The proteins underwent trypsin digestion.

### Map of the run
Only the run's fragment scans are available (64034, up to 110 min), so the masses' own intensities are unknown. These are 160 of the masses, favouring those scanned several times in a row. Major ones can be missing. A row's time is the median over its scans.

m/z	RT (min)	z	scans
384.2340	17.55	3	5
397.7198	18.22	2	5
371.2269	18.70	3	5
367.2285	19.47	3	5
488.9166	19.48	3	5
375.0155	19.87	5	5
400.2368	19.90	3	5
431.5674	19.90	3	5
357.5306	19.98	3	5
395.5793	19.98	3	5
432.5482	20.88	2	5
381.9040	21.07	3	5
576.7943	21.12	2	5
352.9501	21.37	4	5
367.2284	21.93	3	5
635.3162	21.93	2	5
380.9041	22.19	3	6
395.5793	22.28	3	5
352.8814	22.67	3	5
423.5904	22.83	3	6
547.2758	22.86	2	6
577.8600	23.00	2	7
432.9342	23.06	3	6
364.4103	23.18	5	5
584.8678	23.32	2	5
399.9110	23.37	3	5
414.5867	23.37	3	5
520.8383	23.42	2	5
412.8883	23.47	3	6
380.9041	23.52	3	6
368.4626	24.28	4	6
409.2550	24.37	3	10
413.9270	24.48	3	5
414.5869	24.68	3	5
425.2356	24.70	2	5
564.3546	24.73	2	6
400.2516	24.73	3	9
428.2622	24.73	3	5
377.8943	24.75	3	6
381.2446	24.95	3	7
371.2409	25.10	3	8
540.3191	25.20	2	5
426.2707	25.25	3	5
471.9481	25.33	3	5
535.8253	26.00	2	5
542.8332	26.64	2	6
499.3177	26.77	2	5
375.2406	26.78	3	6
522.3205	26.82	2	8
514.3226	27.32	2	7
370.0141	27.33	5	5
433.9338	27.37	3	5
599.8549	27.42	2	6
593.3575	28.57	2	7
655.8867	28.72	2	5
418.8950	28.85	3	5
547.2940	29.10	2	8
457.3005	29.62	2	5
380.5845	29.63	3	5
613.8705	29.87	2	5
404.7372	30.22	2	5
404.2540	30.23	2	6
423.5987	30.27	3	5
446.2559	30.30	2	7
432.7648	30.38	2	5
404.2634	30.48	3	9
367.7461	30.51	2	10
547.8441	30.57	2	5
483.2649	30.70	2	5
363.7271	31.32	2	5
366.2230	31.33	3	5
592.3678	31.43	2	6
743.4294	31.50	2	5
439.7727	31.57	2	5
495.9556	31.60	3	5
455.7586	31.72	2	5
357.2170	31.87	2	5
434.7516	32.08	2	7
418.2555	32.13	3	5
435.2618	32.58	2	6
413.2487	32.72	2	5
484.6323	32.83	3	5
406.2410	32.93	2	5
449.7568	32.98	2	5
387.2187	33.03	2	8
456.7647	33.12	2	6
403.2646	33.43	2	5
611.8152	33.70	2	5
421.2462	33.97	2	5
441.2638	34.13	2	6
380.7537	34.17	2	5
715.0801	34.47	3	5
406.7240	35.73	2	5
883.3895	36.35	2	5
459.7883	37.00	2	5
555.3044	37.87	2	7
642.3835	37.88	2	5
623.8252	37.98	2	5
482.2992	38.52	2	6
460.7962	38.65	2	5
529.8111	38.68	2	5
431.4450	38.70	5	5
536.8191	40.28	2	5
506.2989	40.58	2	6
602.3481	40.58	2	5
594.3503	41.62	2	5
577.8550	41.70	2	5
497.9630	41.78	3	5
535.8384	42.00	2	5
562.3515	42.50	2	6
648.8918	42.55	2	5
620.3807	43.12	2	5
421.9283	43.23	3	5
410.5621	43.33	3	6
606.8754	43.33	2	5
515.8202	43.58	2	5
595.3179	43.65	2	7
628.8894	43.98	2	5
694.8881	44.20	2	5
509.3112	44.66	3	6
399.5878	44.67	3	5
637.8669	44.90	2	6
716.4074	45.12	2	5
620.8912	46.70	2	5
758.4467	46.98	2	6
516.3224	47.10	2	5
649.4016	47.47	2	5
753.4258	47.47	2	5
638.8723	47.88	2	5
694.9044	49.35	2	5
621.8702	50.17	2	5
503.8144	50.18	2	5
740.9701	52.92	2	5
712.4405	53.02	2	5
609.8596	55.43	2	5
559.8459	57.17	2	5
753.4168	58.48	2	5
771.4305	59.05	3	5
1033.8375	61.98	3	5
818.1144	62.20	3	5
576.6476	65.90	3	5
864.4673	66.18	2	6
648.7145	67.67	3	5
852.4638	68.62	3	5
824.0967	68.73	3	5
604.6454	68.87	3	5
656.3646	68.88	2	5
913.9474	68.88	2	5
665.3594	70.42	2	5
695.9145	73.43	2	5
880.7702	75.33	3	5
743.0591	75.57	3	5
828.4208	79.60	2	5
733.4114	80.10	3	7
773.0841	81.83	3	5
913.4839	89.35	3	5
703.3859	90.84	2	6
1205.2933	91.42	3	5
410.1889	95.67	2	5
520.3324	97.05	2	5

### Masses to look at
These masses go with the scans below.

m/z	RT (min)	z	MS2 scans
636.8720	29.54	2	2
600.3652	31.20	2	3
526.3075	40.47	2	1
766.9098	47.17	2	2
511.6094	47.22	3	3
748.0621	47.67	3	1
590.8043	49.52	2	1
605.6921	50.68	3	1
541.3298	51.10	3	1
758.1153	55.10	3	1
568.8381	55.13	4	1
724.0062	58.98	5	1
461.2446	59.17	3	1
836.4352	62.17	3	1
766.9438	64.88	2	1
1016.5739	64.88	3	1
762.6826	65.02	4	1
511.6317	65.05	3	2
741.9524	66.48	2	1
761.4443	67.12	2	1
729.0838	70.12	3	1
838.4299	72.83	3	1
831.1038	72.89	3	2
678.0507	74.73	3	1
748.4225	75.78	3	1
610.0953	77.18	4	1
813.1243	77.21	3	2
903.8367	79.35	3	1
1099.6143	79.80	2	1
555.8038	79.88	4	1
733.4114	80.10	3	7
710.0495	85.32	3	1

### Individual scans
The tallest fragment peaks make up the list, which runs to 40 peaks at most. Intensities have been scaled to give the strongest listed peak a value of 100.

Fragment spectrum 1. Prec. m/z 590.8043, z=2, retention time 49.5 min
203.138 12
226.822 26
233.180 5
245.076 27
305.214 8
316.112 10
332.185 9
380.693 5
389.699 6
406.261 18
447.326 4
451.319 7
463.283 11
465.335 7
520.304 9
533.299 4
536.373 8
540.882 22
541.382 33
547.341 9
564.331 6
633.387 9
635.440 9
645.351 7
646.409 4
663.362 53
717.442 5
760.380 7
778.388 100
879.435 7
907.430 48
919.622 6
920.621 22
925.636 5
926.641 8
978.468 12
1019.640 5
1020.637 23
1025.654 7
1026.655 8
Proposed peptide: [TMTpro]-TGEADEAAL (99%)
Peak labels:
| m/z | ion |
|---|---|
| 203.138 | y_2 |
| 245.076 | DE internal |
| 305.214 | intact tag |
| 316.112 | EAD internal |
| 406.261 | b_1 |
| 463.283 | b_2 |
| 564.331 | a_3 |
| 645.351 | b_4-H2O |
| 663.362 | b_4 |
| 760.380 | b_5-H2O |
| 778.388 | b_5 |
| 879.435 | a_6 |
| 907.430 | b_6 |
| 978.468 | b_7 |

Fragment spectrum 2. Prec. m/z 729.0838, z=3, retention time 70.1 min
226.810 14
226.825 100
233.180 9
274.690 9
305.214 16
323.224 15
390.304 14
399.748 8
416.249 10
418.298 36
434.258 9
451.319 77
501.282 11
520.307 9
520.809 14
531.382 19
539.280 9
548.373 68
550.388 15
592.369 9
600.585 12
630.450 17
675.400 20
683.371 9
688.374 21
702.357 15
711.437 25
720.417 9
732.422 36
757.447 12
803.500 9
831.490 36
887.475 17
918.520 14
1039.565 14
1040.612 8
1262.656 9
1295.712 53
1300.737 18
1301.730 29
Proposed peptide: [TMTpro]-EIQGVSTENLVYPK[TMTpro] (99%)
Peak labels:
| m/z | ion |
|---|---|
| 274.690 | y_2^2 |
| 305.214 | intact tag |
| 434.258 | b_1 |
| 451.319 | y_1 |
| 548.373 | y_2 |
| 675.400 | b_3 |
| 711.437 | y_3 |
| 732.422 | b_4 |
| 803.500 | a_5 |
| 831.490 | b_5 |
| 918.520 | b_6 |
| 1262.656 | b_9 |

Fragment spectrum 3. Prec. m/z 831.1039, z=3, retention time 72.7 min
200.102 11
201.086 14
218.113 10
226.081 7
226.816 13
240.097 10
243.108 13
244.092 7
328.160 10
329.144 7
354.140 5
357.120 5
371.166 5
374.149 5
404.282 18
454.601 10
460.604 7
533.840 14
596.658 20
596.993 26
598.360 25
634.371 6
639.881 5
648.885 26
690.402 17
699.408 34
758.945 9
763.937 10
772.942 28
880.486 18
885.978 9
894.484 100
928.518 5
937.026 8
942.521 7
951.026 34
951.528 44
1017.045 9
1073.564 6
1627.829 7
Proposed peptide: [TMTpro]-VTEK[TMTpro]ETTFNELMNQQA (99%)
Peak labels:
| m/z | ion |
|---|---|
| 200.102 | y_2-H2O |
| 201.086 | y_2-NH3 |
| 218.113 | y_2 |
| 226.081 | NE-H2O internal |
| 243.108 | NQ internal |
| 244.092 | NE internal |
| 328.160 | y_3-H2O |
| 329.144 | y_3-NH3 |
| 371.166 | NQQ internal |
| 374.149 | MNQ internal |
| 404.282 | b_1 |
| 533.840 | b_4^2 |
| 598.360 | b_5^2 |
| 634.371 | b_3 |
| 639.881 | b_6-H2O^2 |
| 648.885 | b_6^2 |
| 690.402 | b_7-H2O^2 |
| 699.408 | b_7^2 |
| 763.937 | b_8-H2O^2 |
| 772.942 | b_8^2 |
| 885.978 | b_10-NH3^2 |
| 894.484 | b_10^2 |
| 942.521 | b_11-NH3^2 |
| 951.026 | b_11^2 |
| 951.528 | b_11^2 isotope |
| 1073.564 | b_13^2 |

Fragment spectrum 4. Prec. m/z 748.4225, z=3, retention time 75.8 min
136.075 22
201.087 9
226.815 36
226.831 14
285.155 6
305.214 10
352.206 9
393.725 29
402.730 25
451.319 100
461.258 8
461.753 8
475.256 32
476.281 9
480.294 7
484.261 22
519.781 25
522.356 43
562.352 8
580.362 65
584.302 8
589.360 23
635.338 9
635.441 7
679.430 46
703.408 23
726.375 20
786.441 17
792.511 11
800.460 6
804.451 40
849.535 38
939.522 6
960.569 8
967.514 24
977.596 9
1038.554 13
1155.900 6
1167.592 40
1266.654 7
Proposed peptide: [TMTpro]-NGINTYAEVQGLVEK[TMTpro] (99%)
Peak labels:
| m/z | ion |
|---|---|
| 136.075 | imm. Y |
| 201.087 | AE internal |
| 285.155 | GIN internal |
| 305.214 | intact tag |
| 451.319 | y_1 |
| 476.281 | b_2 |
| 480.294 | y_6-H2O^2 |
| 562.352 | y_2-H2O |
| 580.362 | y_2 |
| 589.360 | b_3 |
| 679.430 | y_3 |
| 703.408 | b_4 |
| 786.441 | b_5-H2O |
| 792.511 | y_4 |
| 804.451 | b_5 |
| 849.535 | y_5 |
| 939.522 | a_6 |
| 960.569 | y_6-NH3 |
| 967.514 | b_6 |
| 977.596 | y_6 |
| 1038.554 | b_7 |
| 1167.592 | b_8 |
| 1266.654 | b_9 |

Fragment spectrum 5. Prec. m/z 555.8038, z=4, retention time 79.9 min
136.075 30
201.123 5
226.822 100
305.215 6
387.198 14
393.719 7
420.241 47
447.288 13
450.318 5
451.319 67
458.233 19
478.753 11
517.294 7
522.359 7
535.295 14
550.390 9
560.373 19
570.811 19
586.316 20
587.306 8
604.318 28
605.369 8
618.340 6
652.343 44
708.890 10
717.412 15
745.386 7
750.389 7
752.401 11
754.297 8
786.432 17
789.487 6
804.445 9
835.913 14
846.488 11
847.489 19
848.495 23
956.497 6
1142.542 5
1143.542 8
Proposed peptide: [TMTpro]-DPSLSLYAIPDGDVK[TMTpro], carrying a sodium ion in place of a proton (+21.982 Da) at an undetermined site (90%)
Peak labels:
| m/z | ion |
|---|---|
| 136.075 | imm. Y |
| 201.123 | SL internal |
| 305.215 | intact tag |
| 420.241 | b_1 |
| 451.319 | y_1 |
| 478.753 | y_6^2 |
| 517.294 | b_2 |
| 535.295 | y_7^2 |
| 550.390 | y_2 |
| 570.811 | y_8^2 |
| 586.316 | b_3-H2O |
| 604.318 | b_3 |
| 652.343 | y_9^2 |
| 708.890 | y_10^2 |
| 717.412 | b_4 |
| 752.401 | y_11^2 |
| 786.432 | b_5-H2O |
| 804.445 | b_5 |
| 956.497 | y_6 |

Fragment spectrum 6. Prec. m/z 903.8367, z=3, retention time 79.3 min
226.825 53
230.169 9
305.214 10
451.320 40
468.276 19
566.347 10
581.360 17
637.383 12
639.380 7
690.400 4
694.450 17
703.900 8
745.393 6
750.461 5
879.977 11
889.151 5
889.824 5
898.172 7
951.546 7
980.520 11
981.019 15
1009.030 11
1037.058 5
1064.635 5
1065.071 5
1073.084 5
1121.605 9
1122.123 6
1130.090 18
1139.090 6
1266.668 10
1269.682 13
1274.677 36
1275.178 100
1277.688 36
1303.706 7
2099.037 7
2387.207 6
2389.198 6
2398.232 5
Proposed peptide: [TMTpro]-YLIQELGREPTPEEIADK[TMTpro] (99%)
Peak labels:
| m/z | ion |
|---|---|
| 305.214 | intact tag |
| 451.320 | y_1 |
| 468.276 | b_1 |
| 566.347 | y_2 |
| 581.360 | b_2 |
| 637.383 | y_3 |
| 639.380 | b_8^2 |
| 694.450 | b_3 |
| 703.900 | b_9^2 |
| 750.461 | y_4 |
| 879.977 | y_13^2 |
| 951.546 | b_5 |
| 980.520 | b_14^2 |
| 981.019 | b_14^2 isotope |
| 1037.058 | b_15^2 |
| 1064.635 | b_6 |
| 1065.071 | y_16^2 |
| 1121.605 | y_17^2 |
| 1130.090 | b_17^2 |
| 1303.706 | y_9 |

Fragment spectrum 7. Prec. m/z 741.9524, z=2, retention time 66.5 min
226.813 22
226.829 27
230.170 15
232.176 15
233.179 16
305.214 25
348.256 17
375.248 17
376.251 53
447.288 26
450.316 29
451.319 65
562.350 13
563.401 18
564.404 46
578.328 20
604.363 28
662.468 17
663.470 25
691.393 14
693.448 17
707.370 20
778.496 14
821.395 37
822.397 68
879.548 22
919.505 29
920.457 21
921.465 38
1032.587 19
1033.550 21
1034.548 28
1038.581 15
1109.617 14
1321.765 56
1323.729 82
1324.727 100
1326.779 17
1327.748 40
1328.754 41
Proposed peptide: [TMTpro]-ALDSVELK[TMTpro] (95%)
Peak labels:
| m/z | ion |
|---|---|
| 305.214 | intact tag |
| 348.256 | a_1 |
| 376.251 | b_1 |
| 451.319 | y_1 |
| 564.404 | y_2 |
| 604.363 | b_3 |
| 691.393 | b_4 |
| 693.448 | y_3 |
| 879.548 | y_5 |
| 919.505 | b_6 |
| 1032.587 | b_7 |
Likely co-fragmented peptide: [TMTpro]-AAMEDVLK[TMTpro] (2+), giving b_2 447.288, b_3 578.328, y_3 663.470, b_4 707.370, y_4 778.496, b_5 822.397, b_6 921.465, b_7 1034.548, y_6 1038.581, y_7 1109.617

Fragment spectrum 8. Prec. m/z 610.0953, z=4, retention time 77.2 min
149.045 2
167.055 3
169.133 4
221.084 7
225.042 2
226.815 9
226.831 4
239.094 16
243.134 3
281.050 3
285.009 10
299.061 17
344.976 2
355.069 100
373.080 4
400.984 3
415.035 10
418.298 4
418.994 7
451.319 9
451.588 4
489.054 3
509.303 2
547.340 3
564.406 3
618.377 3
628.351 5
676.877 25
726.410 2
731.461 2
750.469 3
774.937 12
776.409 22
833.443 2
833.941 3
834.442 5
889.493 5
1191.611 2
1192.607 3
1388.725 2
Proposed peptide: [TMTpro]-LENDIPVPGSVFREEK[TMTpro] (99%)
Peak labels:
| m/z | ion |
|---|---|
| 418.298 | b_1 |
| 451.319 | y_1 |
| 451.588 | y_9^3 |
| 547.340 | b_2 |
| 628.351 | y_8^2 |
| 676.877 | y_9^2 |
| 726.410 | y_10^2 |
| 774.937 | y_11^2 |
| 776.409 | b_4 |
| 889.493 | b_5 |

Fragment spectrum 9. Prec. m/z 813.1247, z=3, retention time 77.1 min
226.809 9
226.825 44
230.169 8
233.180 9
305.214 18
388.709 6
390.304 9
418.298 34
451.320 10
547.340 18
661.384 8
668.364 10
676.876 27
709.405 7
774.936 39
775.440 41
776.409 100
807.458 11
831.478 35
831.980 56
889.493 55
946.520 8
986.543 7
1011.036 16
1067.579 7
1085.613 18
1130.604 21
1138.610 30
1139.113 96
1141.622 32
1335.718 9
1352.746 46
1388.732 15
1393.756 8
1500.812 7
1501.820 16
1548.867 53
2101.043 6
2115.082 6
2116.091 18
Same neutral mass as scan 8, at another charge and at about the same time. Shared peaks include scan 8's b_1, b_2, b_4, b_5, y_1, y_9^2 and y_11^2.
Proposed peptide: [TMTpro]-LENDIPVPGSVFREEK[TMTpro] (99%)
Peak labels:
| m/z | ion |
|---|---|
| 305.214 | intact tag |
| 390.304 | a_1 |
| 418.298 | b_1 |
| 451.320 | y_1 |
| 547.340 | b_2 |
| 661.384 | b_3 |
| 668.364 | y_9-NH3^2 |
| 676.876 | y_9^2 |
| 709.405 | y_3 |
| 774.936 | y_11^2 |
| 775.440 | y_11^2 isotope |
| 776.409 | b_4 |
| 831.478 | y_12^2 |
| 831.980 | y_12^2 isotope |
| 889.493 | b_5 |
| 986.543 | b_6 |
| 1085.613 | b_7 |
| 1335.718 | y_9-NH3 |
| 1352.746 | y_9 |
| 1548.867 | y_11 |

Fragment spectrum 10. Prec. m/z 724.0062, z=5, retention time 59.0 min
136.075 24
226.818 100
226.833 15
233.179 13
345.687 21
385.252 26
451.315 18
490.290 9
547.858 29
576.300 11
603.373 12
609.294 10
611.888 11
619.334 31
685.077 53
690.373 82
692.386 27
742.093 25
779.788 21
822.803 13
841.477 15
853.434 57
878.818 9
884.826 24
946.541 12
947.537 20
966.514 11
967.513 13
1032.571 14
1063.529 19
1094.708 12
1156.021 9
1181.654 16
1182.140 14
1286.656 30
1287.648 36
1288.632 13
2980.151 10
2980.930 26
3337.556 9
Proposed peptide: [TMTpro]-ANEAYLQGQLGNPK[TMTpro]GEDQPNK[TMTpro]K[TMTpro] (90%)
Peak labels:
| m/z | ion |
|---|---|
| 136.075 | imm. Y |
| 451.315 | y_1 |
| 490.290 | b_2 |
| 547.858 | y_4^2 |
| 603.373 | y_5-NH3^2 |
| 611.888 | y_5^2 |
| 619.334 | b_3 |
| 685.077 | y_10^3 |
| 690.373 | b_4 |
| 742.093 | y_12^3 |
| 779.788 | y_13^3 |
| 841.477 | y_15^3 |
| 853.434 | b_5 |
| 966.514 | b_6 |
| 967.513 | b_6 isotope |
| 1094.708 | y_4 |

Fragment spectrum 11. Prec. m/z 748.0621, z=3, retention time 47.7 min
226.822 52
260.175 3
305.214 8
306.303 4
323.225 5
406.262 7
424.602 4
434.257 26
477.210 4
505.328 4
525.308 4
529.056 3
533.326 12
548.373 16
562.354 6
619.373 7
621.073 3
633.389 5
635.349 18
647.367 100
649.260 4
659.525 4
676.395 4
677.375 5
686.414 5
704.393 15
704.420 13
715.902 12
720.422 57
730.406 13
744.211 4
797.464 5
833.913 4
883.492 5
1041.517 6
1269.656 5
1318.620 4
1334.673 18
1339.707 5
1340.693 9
Proposed peptide: none found

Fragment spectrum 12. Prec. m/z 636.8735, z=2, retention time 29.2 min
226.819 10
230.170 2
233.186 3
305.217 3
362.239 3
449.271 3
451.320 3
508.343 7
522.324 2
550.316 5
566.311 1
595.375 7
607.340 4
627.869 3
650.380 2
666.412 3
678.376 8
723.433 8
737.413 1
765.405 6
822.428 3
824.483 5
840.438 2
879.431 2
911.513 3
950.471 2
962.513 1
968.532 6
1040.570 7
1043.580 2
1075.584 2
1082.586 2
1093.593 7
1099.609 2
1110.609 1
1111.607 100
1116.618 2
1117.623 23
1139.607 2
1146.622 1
Proposed peptide: [TMTpro]-GSTGASGK[TMTpro] (99%)
Peak labels:
| m/z | ion |
|---|---|
| 305.217 | intact tag |
| 362.239 | b_1 |
| 449.271 | b_2 |
| 451.320 | y_1 |
| 508.343 | y_2 |
| 522.324 | a_3 |
| 550.316 | b_3 |
| 595.375 | y_3 |
| 607.340 | b_4 |
| 627.869 | parent-H2O^2 |
| 650.380 | a_5 |
| 666.412 | y_4 |
| 678.376 | b_5 |
| 723.433 | y_5 |
| 737.413 | a_6 |
| 765.405 | b_6 |
| 822.428 | b_7 |
| 824.483 | y_6 |
| 911.513 | y_7 |

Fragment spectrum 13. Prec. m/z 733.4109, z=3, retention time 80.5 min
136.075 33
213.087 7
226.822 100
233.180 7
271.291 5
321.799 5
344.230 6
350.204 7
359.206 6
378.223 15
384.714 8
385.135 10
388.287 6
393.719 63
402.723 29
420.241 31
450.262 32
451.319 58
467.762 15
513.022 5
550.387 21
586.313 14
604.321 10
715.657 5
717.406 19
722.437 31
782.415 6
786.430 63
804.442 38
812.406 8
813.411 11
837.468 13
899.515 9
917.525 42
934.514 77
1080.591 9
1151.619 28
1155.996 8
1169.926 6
Against scan 5, this peptide measures about 21.98 Da lighter. Recurring here: that scan's b_1, b_3, b_4, b_5, y_1 and y_2. Shifted by that mass, divided by the ion's charge: that scan's y_6 to 934.514, y_6^2 to 467.762.
Proposed peptide: [TMTpro]-DPSLSLYAIPDGDVK[TMTpro] (99%)
Peak labels:
| m/z | ion |
|---|---|
| 136.075 | imm. Y |
| 213.087 | PD internal |
| 385.135 | PDGD internal |
| 420.241 | b_1 |
| 451.319 | y_1 |
| 467.762 | y_6^2 |
| 550.387 | y_2 |
| 586.313 | b_3-H2O |
| 604.321 | b_3 |
| 717.406 | b_4 |
| 722.437 | y_4 |
| 786.430 | b_5-H2O |
| 804.442 | b_5 |
| 837.468 | y_5 |
| 899.515 | b_6-H2O |
| 917.525 | b_6 |
| 934.514 | y_6 |
| 1080.591 | b_7 |
| 1151.619 | b_8 |

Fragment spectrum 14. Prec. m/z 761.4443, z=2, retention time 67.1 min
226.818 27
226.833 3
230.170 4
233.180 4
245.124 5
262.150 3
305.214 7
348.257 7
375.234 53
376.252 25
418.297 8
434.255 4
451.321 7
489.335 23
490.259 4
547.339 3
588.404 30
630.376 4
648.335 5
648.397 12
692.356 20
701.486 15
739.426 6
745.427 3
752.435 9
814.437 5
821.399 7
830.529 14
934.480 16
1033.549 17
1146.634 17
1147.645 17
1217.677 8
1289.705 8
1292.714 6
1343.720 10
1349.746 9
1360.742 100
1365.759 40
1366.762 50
Proposed peptide: [TMTpro]-AIVIETTDLSR (99%)
Peak labels:
| m/z | ion |
|---|---|
| 245.124 | y_2-NH3 |
| 262.150 | y_2 |
| 305.214 | intact tag |
| 348.257 | a_1 |
| 375.234 | y_3 |
| 376.252 | b_1 |
| 489.335 | b_2 |
| 490.259 | y_4 |
| 588.404 | b_3 |
| 692.356 | y_6 |
| 701.486 | b_4 |
| 752.435 | parent-H2O^2 |
| 821.399 | y_7 |
| 830.529 | b_5 |
| 934.480 | y_8 |
| 1033.549 | y_9 |
| 1146.634 | y_10 |
| 1147.645 | b_8 |

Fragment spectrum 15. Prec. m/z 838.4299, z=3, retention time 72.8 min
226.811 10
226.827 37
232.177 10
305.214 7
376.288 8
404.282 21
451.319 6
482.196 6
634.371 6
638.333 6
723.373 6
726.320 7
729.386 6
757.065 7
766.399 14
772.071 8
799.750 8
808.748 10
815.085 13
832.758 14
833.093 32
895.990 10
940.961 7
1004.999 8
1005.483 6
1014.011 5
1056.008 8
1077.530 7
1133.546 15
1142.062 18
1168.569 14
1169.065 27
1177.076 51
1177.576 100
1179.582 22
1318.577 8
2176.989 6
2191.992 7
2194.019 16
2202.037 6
Proposed peptide: no confident match

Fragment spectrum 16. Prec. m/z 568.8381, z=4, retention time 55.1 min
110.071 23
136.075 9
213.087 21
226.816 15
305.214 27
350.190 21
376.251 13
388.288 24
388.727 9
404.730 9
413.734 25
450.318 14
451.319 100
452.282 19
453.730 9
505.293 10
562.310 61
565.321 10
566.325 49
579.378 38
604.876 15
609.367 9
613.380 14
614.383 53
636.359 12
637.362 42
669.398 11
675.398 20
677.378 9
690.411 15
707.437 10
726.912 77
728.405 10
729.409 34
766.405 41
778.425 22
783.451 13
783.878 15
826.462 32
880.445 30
Proposed peptide: [TMTpro]-AEGITK[TMTpro]EDLQQK[TMTpro] (99%)
Peak labels:
| m/z | ion |
|---|---|
| 305.214 | intact tag |
| 376.251 | b_1 |
| 451.319 | y_1 |
| 505.293 | b_2 |
| 562.310 | b_3 |
| 579.378 | y_2 |
| 604.876 | b_6^2 |
| 669.398 | b_7^2 |
| 675.398 | b_4 |
| 677.378 | K[TMTpro]ED internal |
| 690.411 | y_3-NH3 |
| 707.437 | y_3 |
| 726.912 | b_8^2 |
| 778.425 | TK[TMTpro]ED internal |
| 783.451 | b_9^2 |
Likely co-fragmented peptide: [TMTpro]-FNAENPDYK[TMTpro] (3+), giving b_2 566.325, y_2 614.383, b_3 637.362, y_3 729.409, b_4 766.405, y_4 826.462, b_5 880.445

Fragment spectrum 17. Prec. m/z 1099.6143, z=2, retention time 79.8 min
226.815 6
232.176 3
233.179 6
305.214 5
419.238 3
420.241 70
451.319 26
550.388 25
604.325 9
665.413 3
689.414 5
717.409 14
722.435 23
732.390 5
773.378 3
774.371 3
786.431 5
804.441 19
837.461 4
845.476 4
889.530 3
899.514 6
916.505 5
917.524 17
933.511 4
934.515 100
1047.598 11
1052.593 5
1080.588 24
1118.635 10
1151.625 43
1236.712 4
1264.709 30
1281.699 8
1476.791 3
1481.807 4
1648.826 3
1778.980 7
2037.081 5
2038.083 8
Same neutral mass as scan 13, in a different charge state. Recurring here: that scan's b_6, b_7, b_8, y_1, y_2, y_4, y_5 and y_6.
Proposed peptide: [TMTpro]-DPSLSLYAIPDGDVK[TMTpro] (99%)
Peak labels:
| m/z | ion |
|---|---|
| 305.214 | intact tag |
| 420.241 | b_1 |
| 451.319 | y_1 |
| 550.388 | y_2 |
| 604.325 | b_3 |
| 665.413 | y_3 |
| 689.414 | a_4 |
| 717.409 | b_4 |
| 722.435 | y_4 |
| 786.431 | b_5-H2O |
| 804.441 | b_5 |
| 837.461 | y_5 |
| 889.530 | a_6 |
| 899.514 | b_6-H2O |
| 916.505 | y_6-H2O |
| 917.524 | b_6 |
| 934.515 | y_6 |
| 1047.598 | y_7 |
| 1052.593 | a_7 |
| 1080.588 | b_7 |
| 1118.635 | y_8 |
| 1151.625 | b_8 |
| 1236.712 | a_9 |
| 1264.709 | b_9 |
| 1281.699 | y_9 |
| 1476.791 | b_11 |
| 1481.807 | y_11 |
| 1648.826 | b_13 |
| 1778.980 | y_14 |

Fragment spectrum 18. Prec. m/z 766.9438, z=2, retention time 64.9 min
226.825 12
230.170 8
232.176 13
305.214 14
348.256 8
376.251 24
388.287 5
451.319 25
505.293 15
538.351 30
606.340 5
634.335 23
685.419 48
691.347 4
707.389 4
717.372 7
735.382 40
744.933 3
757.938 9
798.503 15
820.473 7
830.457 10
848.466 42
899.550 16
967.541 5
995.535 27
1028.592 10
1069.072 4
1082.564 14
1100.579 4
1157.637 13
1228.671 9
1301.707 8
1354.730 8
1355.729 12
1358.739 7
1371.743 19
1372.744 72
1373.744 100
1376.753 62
Proposed peptide: [TMTpro]-AEETIFSK[TMTpro] (99%)
Peak labels:
| m/z | ion |
|---|---|
| 305.214 | intact tag |
| 348.256 | a_1 |
| 376.251 | b_1 |
| 451.319 | y_1 |
| 505.293 | b_2 |
| 538.351 | y_2 |
| 606.340 | a_3 |
| 634.335 | b_3 |
| 685.419 | y_3 |
| 707.389 | a_4 |
| 717.372 | b_4-H2O |
| 735.382 | b_4 |
| 757.938 | parent-H2O^2 |
| 798.503 | y_4 |
| 820.473 | a_5 |
| 830.457 | b_5-H2O |
| 848.466 | b_5 |
| 899.550 | y_5 |
| 967.541 | a_6 |
| 995.535 | b_6 |
| 1028.592 | y_6 |
| 1082.564 | b_7 |
| 1157.637 | y_7 |

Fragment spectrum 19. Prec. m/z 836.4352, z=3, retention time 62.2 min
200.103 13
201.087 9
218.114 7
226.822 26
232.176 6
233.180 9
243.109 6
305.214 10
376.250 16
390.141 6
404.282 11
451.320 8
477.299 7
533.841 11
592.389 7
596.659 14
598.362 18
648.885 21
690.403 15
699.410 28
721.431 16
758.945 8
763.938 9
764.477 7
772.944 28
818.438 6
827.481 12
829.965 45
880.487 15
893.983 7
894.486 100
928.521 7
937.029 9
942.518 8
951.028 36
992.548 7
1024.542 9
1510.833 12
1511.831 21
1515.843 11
Against scan 3, this peptide measures about 15.99 Da heavier. The peaks in common include scan 3's b_4^2, b_5^2, b_6^2, b_7^2, b_8^2, b_10^2, b_11^2 and y_2.
Proposed peptide: [TMTpro]-VTEK[TMTpro]ETTFNELM[Oxidation]NQQA (99%)
Peak labels:
| m/z | ion |
|---|---|
| 200.103 | y_2-H2O |
| 201.087 | y_2-NH3 |
| 218.114 | y_2 |
| 243.109 | NQ internal |
| 305.214 | intact tag |
| 390.141 | M[Oxidation]NQ internal |
| 404.282 | b_1 |
| 533.841 | b_4^2 |
| 598.362 | b_5^2 |
| 648.885 | b_6^2 |
| 690.403 | b_7-H2O^2 |
| 699.410 | b_7^2 |
| 763.938 | b_8-H2O^2 |
| 772.944 | b_8^2 |
| 829.965 | b_9^2 |
| 894.486 | b_10^2 |
| 942.518 | b_11-NH3^2 |
| 951.028 | b_11^2 |
| 1024.542 | b_12^2 |

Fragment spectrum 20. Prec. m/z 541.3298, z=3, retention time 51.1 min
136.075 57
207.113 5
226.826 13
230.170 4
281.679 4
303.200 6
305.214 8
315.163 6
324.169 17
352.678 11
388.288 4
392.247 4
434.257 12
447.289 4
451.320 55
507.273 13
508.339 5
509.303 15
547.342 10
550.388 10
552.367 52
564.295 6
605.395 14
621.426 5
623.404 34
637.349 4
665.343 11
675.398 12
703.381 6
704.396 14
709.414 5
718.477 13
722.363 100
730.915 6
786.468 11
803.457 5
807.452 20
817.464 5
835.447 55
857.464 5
Proposed peptide: [TMTpro]-ELQQTPAVK[TMTpro] (99%)
Peak labels:
| m/z | ion |
|---|---|
| 305.214 | intact tag |
| 434.257 | b_1 |
| 451.320 | y_1 |
| 547.342 | b_2 |
| 550.388 | y_2 |
| 621.426 | y_3 |
| 675.398 | b_3 |
| 718.477 | y_4 |
| 803.457 | b_4 |
Likely co-fragmented peptide: [TMTpro]-SDGTGLYATK[TMTpro] (3+), giving b_2 507.273, y_2 552.367, b_3 564.295, y_3 623.404, b_4 665.343, b_5 722.363, y_4 786.468, b_6 835.447

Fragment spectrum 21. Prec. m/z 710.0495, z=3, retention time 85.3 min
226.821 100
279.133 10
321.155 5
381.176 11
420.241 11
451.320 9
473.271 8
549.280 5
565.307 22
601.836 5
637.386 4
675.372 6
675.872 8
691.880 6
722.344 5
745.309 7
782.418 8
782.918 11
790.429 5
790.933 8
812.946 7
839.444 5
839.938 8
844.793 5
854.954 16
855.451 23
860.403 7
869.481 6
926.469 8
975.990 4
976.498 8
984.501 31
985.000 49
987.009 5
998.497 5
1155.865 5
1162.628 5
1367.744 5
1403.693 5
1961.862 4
Proposed peptide: [TMTpro]-DEGRDVLLFVDNIYR (99%)
Peak labels:
| m/z | ion |
|---|---|
| 321.155 | y_2-NH3 |
| 420.241 | b_1 |
| 549.280 | b_2 |
| 565.307 | y_4 |
| 601.836 | b_8^2 |
| 675.372 | b_9^2 |
| 675.872 | b_9^2 isotope |
| 782.418 | b_11^2 |
| 782.918 | b_11^2 isotope |
| 790.429 | y_13^2 |
| 790.933 | y_13^2 isotope |
| 839.444 | b_12^2 |
| 854.954 | y_14^2 |
| 855.451 | y_14^2 isotope |
| 860.403 | b_5-NH3 |
| 926.469 | y_7 |
| 976.498 | b_6 |

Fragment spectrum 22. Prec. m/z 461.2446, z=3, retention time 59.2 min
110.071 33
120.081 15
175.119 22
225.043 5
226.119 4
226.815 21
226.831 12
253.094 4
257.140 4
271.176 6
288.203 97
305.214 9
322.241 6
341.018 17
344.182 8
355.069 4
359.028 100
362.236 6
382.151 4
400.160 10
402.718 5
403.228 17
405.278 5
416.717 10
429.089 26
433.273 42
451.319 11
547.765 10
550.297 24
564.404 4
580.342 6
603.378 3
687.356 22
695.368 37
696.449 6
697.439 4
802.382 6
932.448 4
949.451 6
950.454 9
Proposed peptide: [TMTpro]-QFDHFDLR (99%)
Peak labels:
| m/z | ion |
|---|---|
| 110.071 | imm. H |
| 120.081 | imm. F |
| 175.119 | y_1 |
| 253.094 | DH internal |
| 271.176 | y_2-NH3 |
| 288.203 | y_2 |
| 305.214 | intact tag |
| 344.182 | y_5^2 |
| 400.160 | FDH internal |
| 403.228 | y_3 |
| 405.278 | a_1 |
| 416.717 | b_4^2 |
| 433.273 | b_1 |
| 547.765 | b_6^2 |
| 550.297 | y_4 |
| 580.342 | b_2 |
| 687.356 | y_5 |
| 695.368 | b_3 |
| 802.382 | y_6 |
| 949.451 | y_7 |

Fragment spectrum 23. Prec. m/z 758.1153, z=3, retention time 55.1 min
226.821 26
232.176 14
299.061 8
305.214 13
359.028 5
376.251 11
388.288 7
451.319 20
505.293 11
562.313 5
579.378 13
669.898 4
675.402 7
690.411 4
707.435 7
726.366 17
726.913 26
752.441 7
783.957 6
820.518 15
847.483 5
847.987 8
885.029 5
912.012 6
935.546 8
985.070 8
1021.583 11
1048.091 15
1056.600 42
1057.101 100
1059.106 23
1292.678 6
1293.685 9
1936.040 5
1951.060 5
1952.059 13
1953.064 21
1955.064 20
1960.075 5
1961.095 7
The same neutral mass as scan 16, at another charge and at about the same time. Recurring here: that scan's b_1, b_2, b_3, b_4, b_8^2, y_1, y_2 and y_3.
Proposed peptide: [TMTpro]-AEGITK[TMTpro]EDLQQK[TMTpro] (99%)
Peak labels:
| m/z | ion |
|---|---|
| 305.214 | intact tag |
| 376.251 | b_1 |
| 451.319 | y_1 |
| 505.293 | b_2 |
| 562.313 | b_3 |
| 579.378 | y_2 |
| 675.402 | b_4 |
| 690.411 | y_3-NH3 |
| 707.435 | y_3 |
| 726.913 | b_8^2 |
| 752.441 | parent-NH3^3 |
| 820.518 | y_4 |
| 847.483 | b_10^2 |
| 847.987 | b_10^2 isotope |
| 935.546 | y_5 |

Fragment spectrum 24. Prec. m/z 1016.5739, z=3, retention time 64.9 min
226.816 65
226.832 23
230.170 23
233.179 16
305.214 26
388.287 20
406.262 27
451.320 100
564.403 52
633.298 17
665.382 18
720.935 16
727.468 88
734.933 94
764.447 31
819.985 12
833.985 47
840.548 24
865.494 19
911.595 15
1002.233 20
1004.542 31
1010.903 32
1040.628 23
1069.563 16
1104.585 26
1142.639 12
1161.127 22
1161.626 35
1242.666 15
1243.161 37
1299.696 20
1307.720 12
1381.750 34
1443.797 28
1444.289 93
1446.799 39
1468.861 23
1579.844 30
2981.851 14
Proposed peptide: [TMTpro]-TGTTVTGGGK[TMTpro]PTPEDEAIYIK[TMTpro] (99%)
Peak labels:
| m/z | ion |
|---|---|
| 305.214 | intact tag |
| 406.262 | b_1 |
| 451.320 | y_1 |
| 564.403 | y_2 |
| 665.382 | b_4 |
| 727.468 | y_3 |
| 734.933 | b_10^2 |
| 764.447 | b_5 |
| 833.985 | b_12^2 |
| 840.548 | y_4 |
| 865.494 | b_6 |
| 911.595 | y_5 |
| 1004.542 | b_15^2 |
| 1010.903 | parent-NH3^3 |
| 1040.628 | y_6 |
| 1104.585 | b_17^2 |
| 1142.639 | y_16^2 |
| 1161.127 | b_18^2 |
| 1161.626 | b_18^2 isotope |
| 1242.666 | b_19^2 |
| 1243.161 | b_19^2 isotope |
| 1381.750 | y_9 |
| 1468.861 | b_10 |
| 1579.844 | y_11 |

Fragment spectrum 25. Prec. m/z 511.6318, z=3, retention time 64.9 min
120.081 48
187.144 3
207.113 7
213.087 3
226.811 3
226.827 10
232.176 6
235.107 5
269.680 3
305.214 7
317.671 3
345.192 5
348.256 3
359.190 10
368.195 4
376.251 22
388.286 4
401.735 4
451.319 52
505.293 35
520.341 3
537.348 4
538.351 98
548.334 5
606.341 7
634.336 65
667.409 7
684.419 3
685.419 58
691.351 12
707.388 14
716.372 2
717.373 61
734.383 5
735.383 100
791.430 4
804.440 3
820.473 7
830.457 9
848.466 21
Same neutral mass as scan 18, at another charge and at about the same time. Shared peaks include that scan's b_1, b_2, b_3, b_4, b_5, y_1, y_2 and y_3.
Proposed peptide: [TMTpro]-AEETIFSK[TMTpro] (99%)
Peak labels:
| m/z | ion |
|---|---|
| 120.081 | imm. F |
| 207.113 | FS-CO internal |
| 235.107 | FS internal |
| 269.680 | y_2^2 |
| 305.214 | intact tag |
| 348.256 | a_1 |
| 376.251 | b_1 |
| 451.319 | y_1 |
| 505.293 | b_2 |
| 520.341 | y_2-H2O |
| 538.351 | y_2 |
| 606.341 | a_3 |
| 634.336 | b_3 |
| 667.409 | y_3-H2O |
| 685.419 | y_3 |
| 707.388 | a_4 |
| 717.373 | b_4-H2O |
| 735.383 | b_4 |
| 820.473 | a_5 |
| 830.457 | b_5-H2O |
| 848.466 | b_5 |

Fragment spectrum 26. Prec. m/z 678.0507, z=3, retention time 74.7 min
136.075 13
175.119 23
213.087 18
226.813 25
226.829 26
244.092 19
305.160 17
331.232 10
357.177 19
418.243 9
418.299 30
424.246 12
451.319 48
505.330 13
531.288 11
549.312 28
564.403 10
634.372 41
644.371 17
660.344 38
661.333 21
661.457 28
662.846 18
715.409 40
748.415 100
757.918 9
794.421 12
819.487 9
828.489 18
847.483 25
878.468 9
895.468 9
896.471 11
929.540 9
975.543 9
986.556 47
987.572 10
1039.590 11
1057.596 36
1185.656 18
Proposed peptide: [TMTpro]-ISENVQAGTLALNLER (99%)
Peak labels:
| m/z | ion |
|---|---|
| 175.119 | y_1 |
| 244.092 | EN internal |
| 357.177 | NLE internal |
| 418.299 | b_1 |
| 505.330 | b_2 |
| 531.288 | y_4 |
| 634.372 | b_3 |
| 644.371 | y_5 |
| 715.409 | y_6 |
| 748.415 | b_4 |
| 819.487 | a_5 |
| 828.489 | y_7 |
| 847.483 | b_5 |
| 929.540 | y_8 |
| 975.543 | b_6 |
| 986.556 | y_9 |
| 1039.590 | y_10-H2O |
| 1057.596 | y_10 |
| 1185.656 | y_11 |

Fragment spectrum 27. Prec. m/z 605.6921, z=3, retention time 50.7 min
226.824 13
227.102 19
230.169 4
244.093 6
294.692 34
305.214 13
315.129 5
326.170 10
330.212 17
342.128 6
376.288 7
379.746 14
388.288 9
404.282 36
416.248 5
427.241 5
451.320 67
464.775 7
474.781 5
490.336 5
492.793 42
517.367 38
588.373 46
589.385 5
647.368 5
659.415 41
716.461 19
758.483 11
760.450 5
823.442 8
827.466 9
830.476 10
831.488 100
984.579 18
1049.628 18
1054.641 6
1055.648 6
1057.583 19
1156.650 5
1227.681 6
Proposed peptide: [TMTpro]-VIAQDPEVAHK[TMTpro] (99%)
Peak labels:
| m/z | ion |
|---|---|
| 227.102 | PE internal |
| 244.093 | QD internal |
| 294.692 | y_2^2 |
| 305.214 | intact tag |
| 315.129 | AQD internal |
| 326.170 | PEV internal |
| 330.212 | y_3^2 |
| 342.128 | DPE internal |
| 376.288 | a_1 |
| 379.746 | y_4^2 |
| 404.282 | b_1 |
| 451.320 | y_1 |
| 492.793 | y_6^2 |
| 517.367 | b_2 |
| 588.373 | y_2 |
| 659.415 | y_3 |
| 716.461 | b_4 |
| 758.483 | y_4 |
| 831.488 | b_5 |
| 984.579 | y_6 |
| 1057.583 | b_7 |
| 1156.650 | b_8 |
| 1227.681 | b_9 |

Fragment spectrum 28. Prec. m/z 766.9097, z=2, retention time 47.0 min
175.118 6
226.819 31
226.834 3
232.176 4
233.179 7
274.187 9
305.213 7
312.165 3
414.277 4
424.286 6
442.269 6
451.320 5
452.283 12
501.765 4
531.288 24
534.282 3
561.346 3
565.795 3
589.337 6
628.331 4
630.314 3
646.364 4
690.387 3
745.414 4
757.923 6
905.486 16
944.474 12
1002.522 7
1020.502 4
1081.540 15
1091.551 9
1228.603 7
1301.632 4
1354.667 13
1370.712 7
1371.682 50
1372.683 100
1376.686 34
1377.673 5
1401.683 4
Proposed peptide: [TMTpro]-FHGLQDQEVR (99%)
Peak labels:
| m/z | ion |
|---|---|
| 175.118 | y_1 |
| 274.187 | y_2 |
| 305.213 | intact tag |
| 424.286 | a_1 |
| 452.283 | b_1 |
| 501.765 | b_6^2 |
| 531.288 | y_4 |
| 561.346 | a_2 |
| 565.795 | b_7^2 |
| 589.337 | b_2 |
| 630.314 | b_8^2 |
| 646.364 | b_3 |
| 944.474 | y_8 |
| 1002.522 | b_6 |
| 1081.540 | y_9 |

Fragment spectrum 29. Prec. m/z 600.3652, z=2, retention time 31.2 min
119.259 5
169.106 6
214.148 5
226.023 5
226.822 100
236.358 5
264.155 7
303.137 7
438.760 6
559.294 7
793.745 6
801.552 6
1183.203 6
Proposed peptide: no peptide assigned

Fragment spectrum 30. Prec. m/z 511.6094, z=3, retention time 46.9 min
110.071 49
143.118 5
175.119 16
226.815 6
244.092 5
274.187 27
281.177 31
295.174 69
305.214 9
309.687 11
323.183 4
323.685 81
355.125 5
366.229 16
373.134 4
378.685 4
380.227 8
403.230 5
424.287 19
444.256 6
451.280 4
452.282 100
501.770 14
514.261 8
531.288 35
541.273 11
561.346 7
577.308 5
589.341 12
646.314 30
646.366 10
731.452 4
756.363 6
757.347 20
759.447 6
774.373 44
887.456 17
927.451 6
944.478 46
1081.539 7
The same neutral mass as scan 28, at another charge and at about the same time. Shared peaks include scan 28's b_2, b_3, b_6^2, y_1, y_2, y_4, y_8 and y_9.
Proposed peptide: [TMTpro]-FHGLQDQEVR (99%)
Peak labels:
| m/z | ion |
|---|---|
| 110.071 | imm. H |
| 175.119 | y_1 |
| 244.092 | QD internal |
| 274.187 | y_2 |
| 295.174 | b_2^2 |
| 305.214 | intact tag |
| 323.685 | b_3^2 |
| 355.125 | DQE-H2O internal |
| 373.134 | DQE internal |
| 378.685 | y_6-H2O^2 |
| 380.227 | b_4^2 |
| 403.230 | y_3 |
| 424.287 | a_1 |
| 444.256 | b_5^2 |
| 452.282 | b_1 |
| 501.770 | b_6^2 |
| 514.261 | y_4-NH3 |
| 531.288 | y_4 |
| 541.273 | y_9^2 |
| 561.346 | a_2 |
| 589.341 | b_2 |
| 646.314 | y_5 |
| 646.366 | b_3 |
| 731.452 | a_4 |
| 756.363 | y_6-H2O |
| 757.347 | y_6-NH3 |
| 759.447 | b_4 |
| 774.373 | y_6 |
| 887.456 | y_7 |
| 927.451 | y_8-NH3 |
| 944.478 | y_8 |
| 1081.539 | y_9 |

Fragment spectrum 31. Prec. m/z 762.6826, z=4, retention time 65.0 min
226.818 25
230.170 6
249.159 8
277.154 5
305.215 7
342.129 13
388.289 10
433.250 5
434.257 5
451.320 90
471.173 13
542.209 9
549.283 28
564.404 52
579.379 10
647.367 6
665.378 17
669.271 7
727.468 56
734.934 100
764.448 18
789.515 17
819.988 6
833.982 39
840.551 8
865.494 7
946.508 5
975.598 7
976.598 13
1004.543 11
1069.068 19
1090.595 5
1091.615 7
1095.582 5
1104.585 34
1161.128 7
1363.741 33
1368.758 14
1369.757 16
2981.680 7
The same neutral mass as scan 24, in a different charge state and at about the same time. Shared peaks include that scan's b_12^2, b_15^2, b_17^2, b_18^2, y_1, y_2, y_3 and y_4.
Proposed peptide: [TMTpro]-TGTTVTGGGK[TMTpro]PTPEDEAIYIK[TMTpro] (99%)
Peak labels:
| m/z | ion |
|---|---|
| 249.159 | IY-CO internal |
| 277.154 | IY internal |
| 305.215 | intact tag |
| 342.129 | PED internal |
| 451.320 | y_1 |
| 471.173 | PEDE internal |
| 542.209 | PEDEA internal |
| 564.404 | y_2 |
| 647.367 | b_4-H2O |
| 665.378 | b_4 |
| 669.271 | PTPEDE internal |
| 727.468 | y_3 |
| 734.934 | b_10^2 |
| 764.448 | b_5 |
| 833.982 | b_12^2 |
| 840.551 | y_4 |
| 865.494 | b_6 |
| 1004.543 | b_15^2 |
| 1069.068 | b_16^2 |
| 1095.582 | b_17-H2O^2 |
| 1104.585 | b_17^2 |
| 1161.128 | b_18^2 |
| 1363.741 | y_9-H2O |

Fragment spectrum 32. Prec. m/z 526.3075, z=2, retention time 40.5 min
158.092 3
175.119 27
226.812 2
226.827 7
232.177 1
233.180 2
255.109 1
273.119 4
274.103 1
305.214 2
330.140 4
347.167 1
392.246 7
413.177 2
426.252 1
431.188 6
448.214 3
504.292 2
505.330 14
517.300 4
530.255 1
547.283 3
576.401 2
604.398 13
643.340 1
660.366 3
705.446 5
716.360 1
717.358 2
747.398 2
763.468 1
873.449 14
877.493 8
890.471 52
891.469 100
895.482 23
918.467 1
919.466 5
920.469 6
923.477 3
Proposed peptide: [TMTpro]-SLVTGDR (99%)
Peak labels:
| m/z | ion |
|---|---|
| 158.092 | y_1-NH3 |
| 175.119 | y_1 |
| 273.119 | y_2-NH3 |
| 274.103 | TGD internal |
| 305.214 | intact tag |
| 330.140 | y_3-NH3 |
| 347.167 | y_3 |
| 392.246 | b_1 |
| 431.188 | y_4-NH3 |
| 448.214 | y_4 |
| 505.330 | b_2 |
| 517.300 | parent-H2O^2 |
| 530.255 | y_5-NH3 |
| 547.283 | y_5 |
| 576.401 | a_3 |
| 604.398 | b_3 |
| 643.340 | y_6-NH3 |
| 660.366 | y_6 |
| 705.446 | b_4 |
| 877.493 | b_6 |

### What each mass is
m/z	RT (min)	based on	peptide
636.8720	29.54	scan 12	[TMTpro]-GSTGASGK[TMTpro]
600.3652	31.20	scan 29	no label
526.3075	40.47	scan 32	[TMTpro]-SLVTGDR
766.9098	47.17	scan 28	[TMTpro]-FHGLQDQEVR
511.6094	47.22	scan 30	[TMTpro]-FHGLQDQEVR
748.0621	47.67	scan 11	no label
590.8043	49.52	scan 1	[TMTpro]-TGEADEAAL
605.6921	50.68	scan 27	[TMTpro]-VIAQDPEVAHK[TMTpro]
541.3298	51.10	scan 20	[TMTpro]-ELQQTPAVK[TMTpro]
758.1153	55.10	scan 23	[TMTpro]-AEGITK[TMTpro]EDLQQK[TMTpro]
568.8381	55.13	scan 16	[TMTpro]-AEGITK[TMTpro]EDLQQK[TMTpro]
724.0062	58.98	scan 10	[TMTpro]-ANEAYLQGQLGNPK[TMTpro]GEDQPNK[TMTpro]K[TMTpro]
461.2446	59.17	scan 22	[TMTpro]-QFDHFDLR
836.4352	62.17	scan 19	[TMTpro]-VTEK[TMTpro]ETTFNELM[Oxidation]NQQA
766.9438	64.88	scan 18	[TMTpro]-AEETIFSK[TMTpro]
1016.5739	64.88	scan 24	[TMTpro]-TGTTVTGGGK[TMTpro]PTPEDEAIYIK[TMTpro]
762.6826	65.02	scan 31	[TMTpro]-TGTTVTGGGK[TMTpro]PTPEDEAIYIK[TMTpro]
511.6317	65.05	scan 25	[TMTpro]-AEETIFSK[TMTpro]
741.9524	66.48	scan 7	[TMTpro]-ALDSVELK[TMTpro]
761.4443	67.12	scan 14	[TMTpro]-AIVIETTDLSR
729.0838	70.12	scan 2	[TMTpro]-EIQGVSTENLVYPK[TMTpro]
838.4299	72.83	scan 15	no label
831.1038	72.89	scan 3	[TMTpro]-VTEK[TMTpro]ETTFNELMNQQA
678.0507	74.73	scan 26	[TMTpro]-ISENVQAGTLALNLER
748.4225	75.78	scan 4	[TMTpro]-NGINTYAEVQGLVEK[TMTpro]
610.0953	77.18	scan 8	[TMTpro]-LENDIPVPGSVFREEK[TMTpro]
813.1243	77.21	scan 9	[TMTpro]-LENDIPVPGSVFREEK[TMTpro]
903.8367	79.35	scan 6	[TMTpro]-YLIQELGREPTPEEIADK[TMTpro]
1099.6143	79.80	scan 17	[TMTpro]-DPSLSLYAIPDGDVK[TMTpro]
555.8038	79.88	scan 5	[TMTpro]-DPSLSLYAIPDGDVK[TMTpro], carrying a sodium ion in place of a proton (+21.982 Da) at an undetermined site
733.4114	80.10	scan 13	[TMTpro]-DPSLSLYAIPDGDVK[TMTpro]
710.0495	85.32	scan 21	[TMTpro]-DEGRDVLLFVDNIYR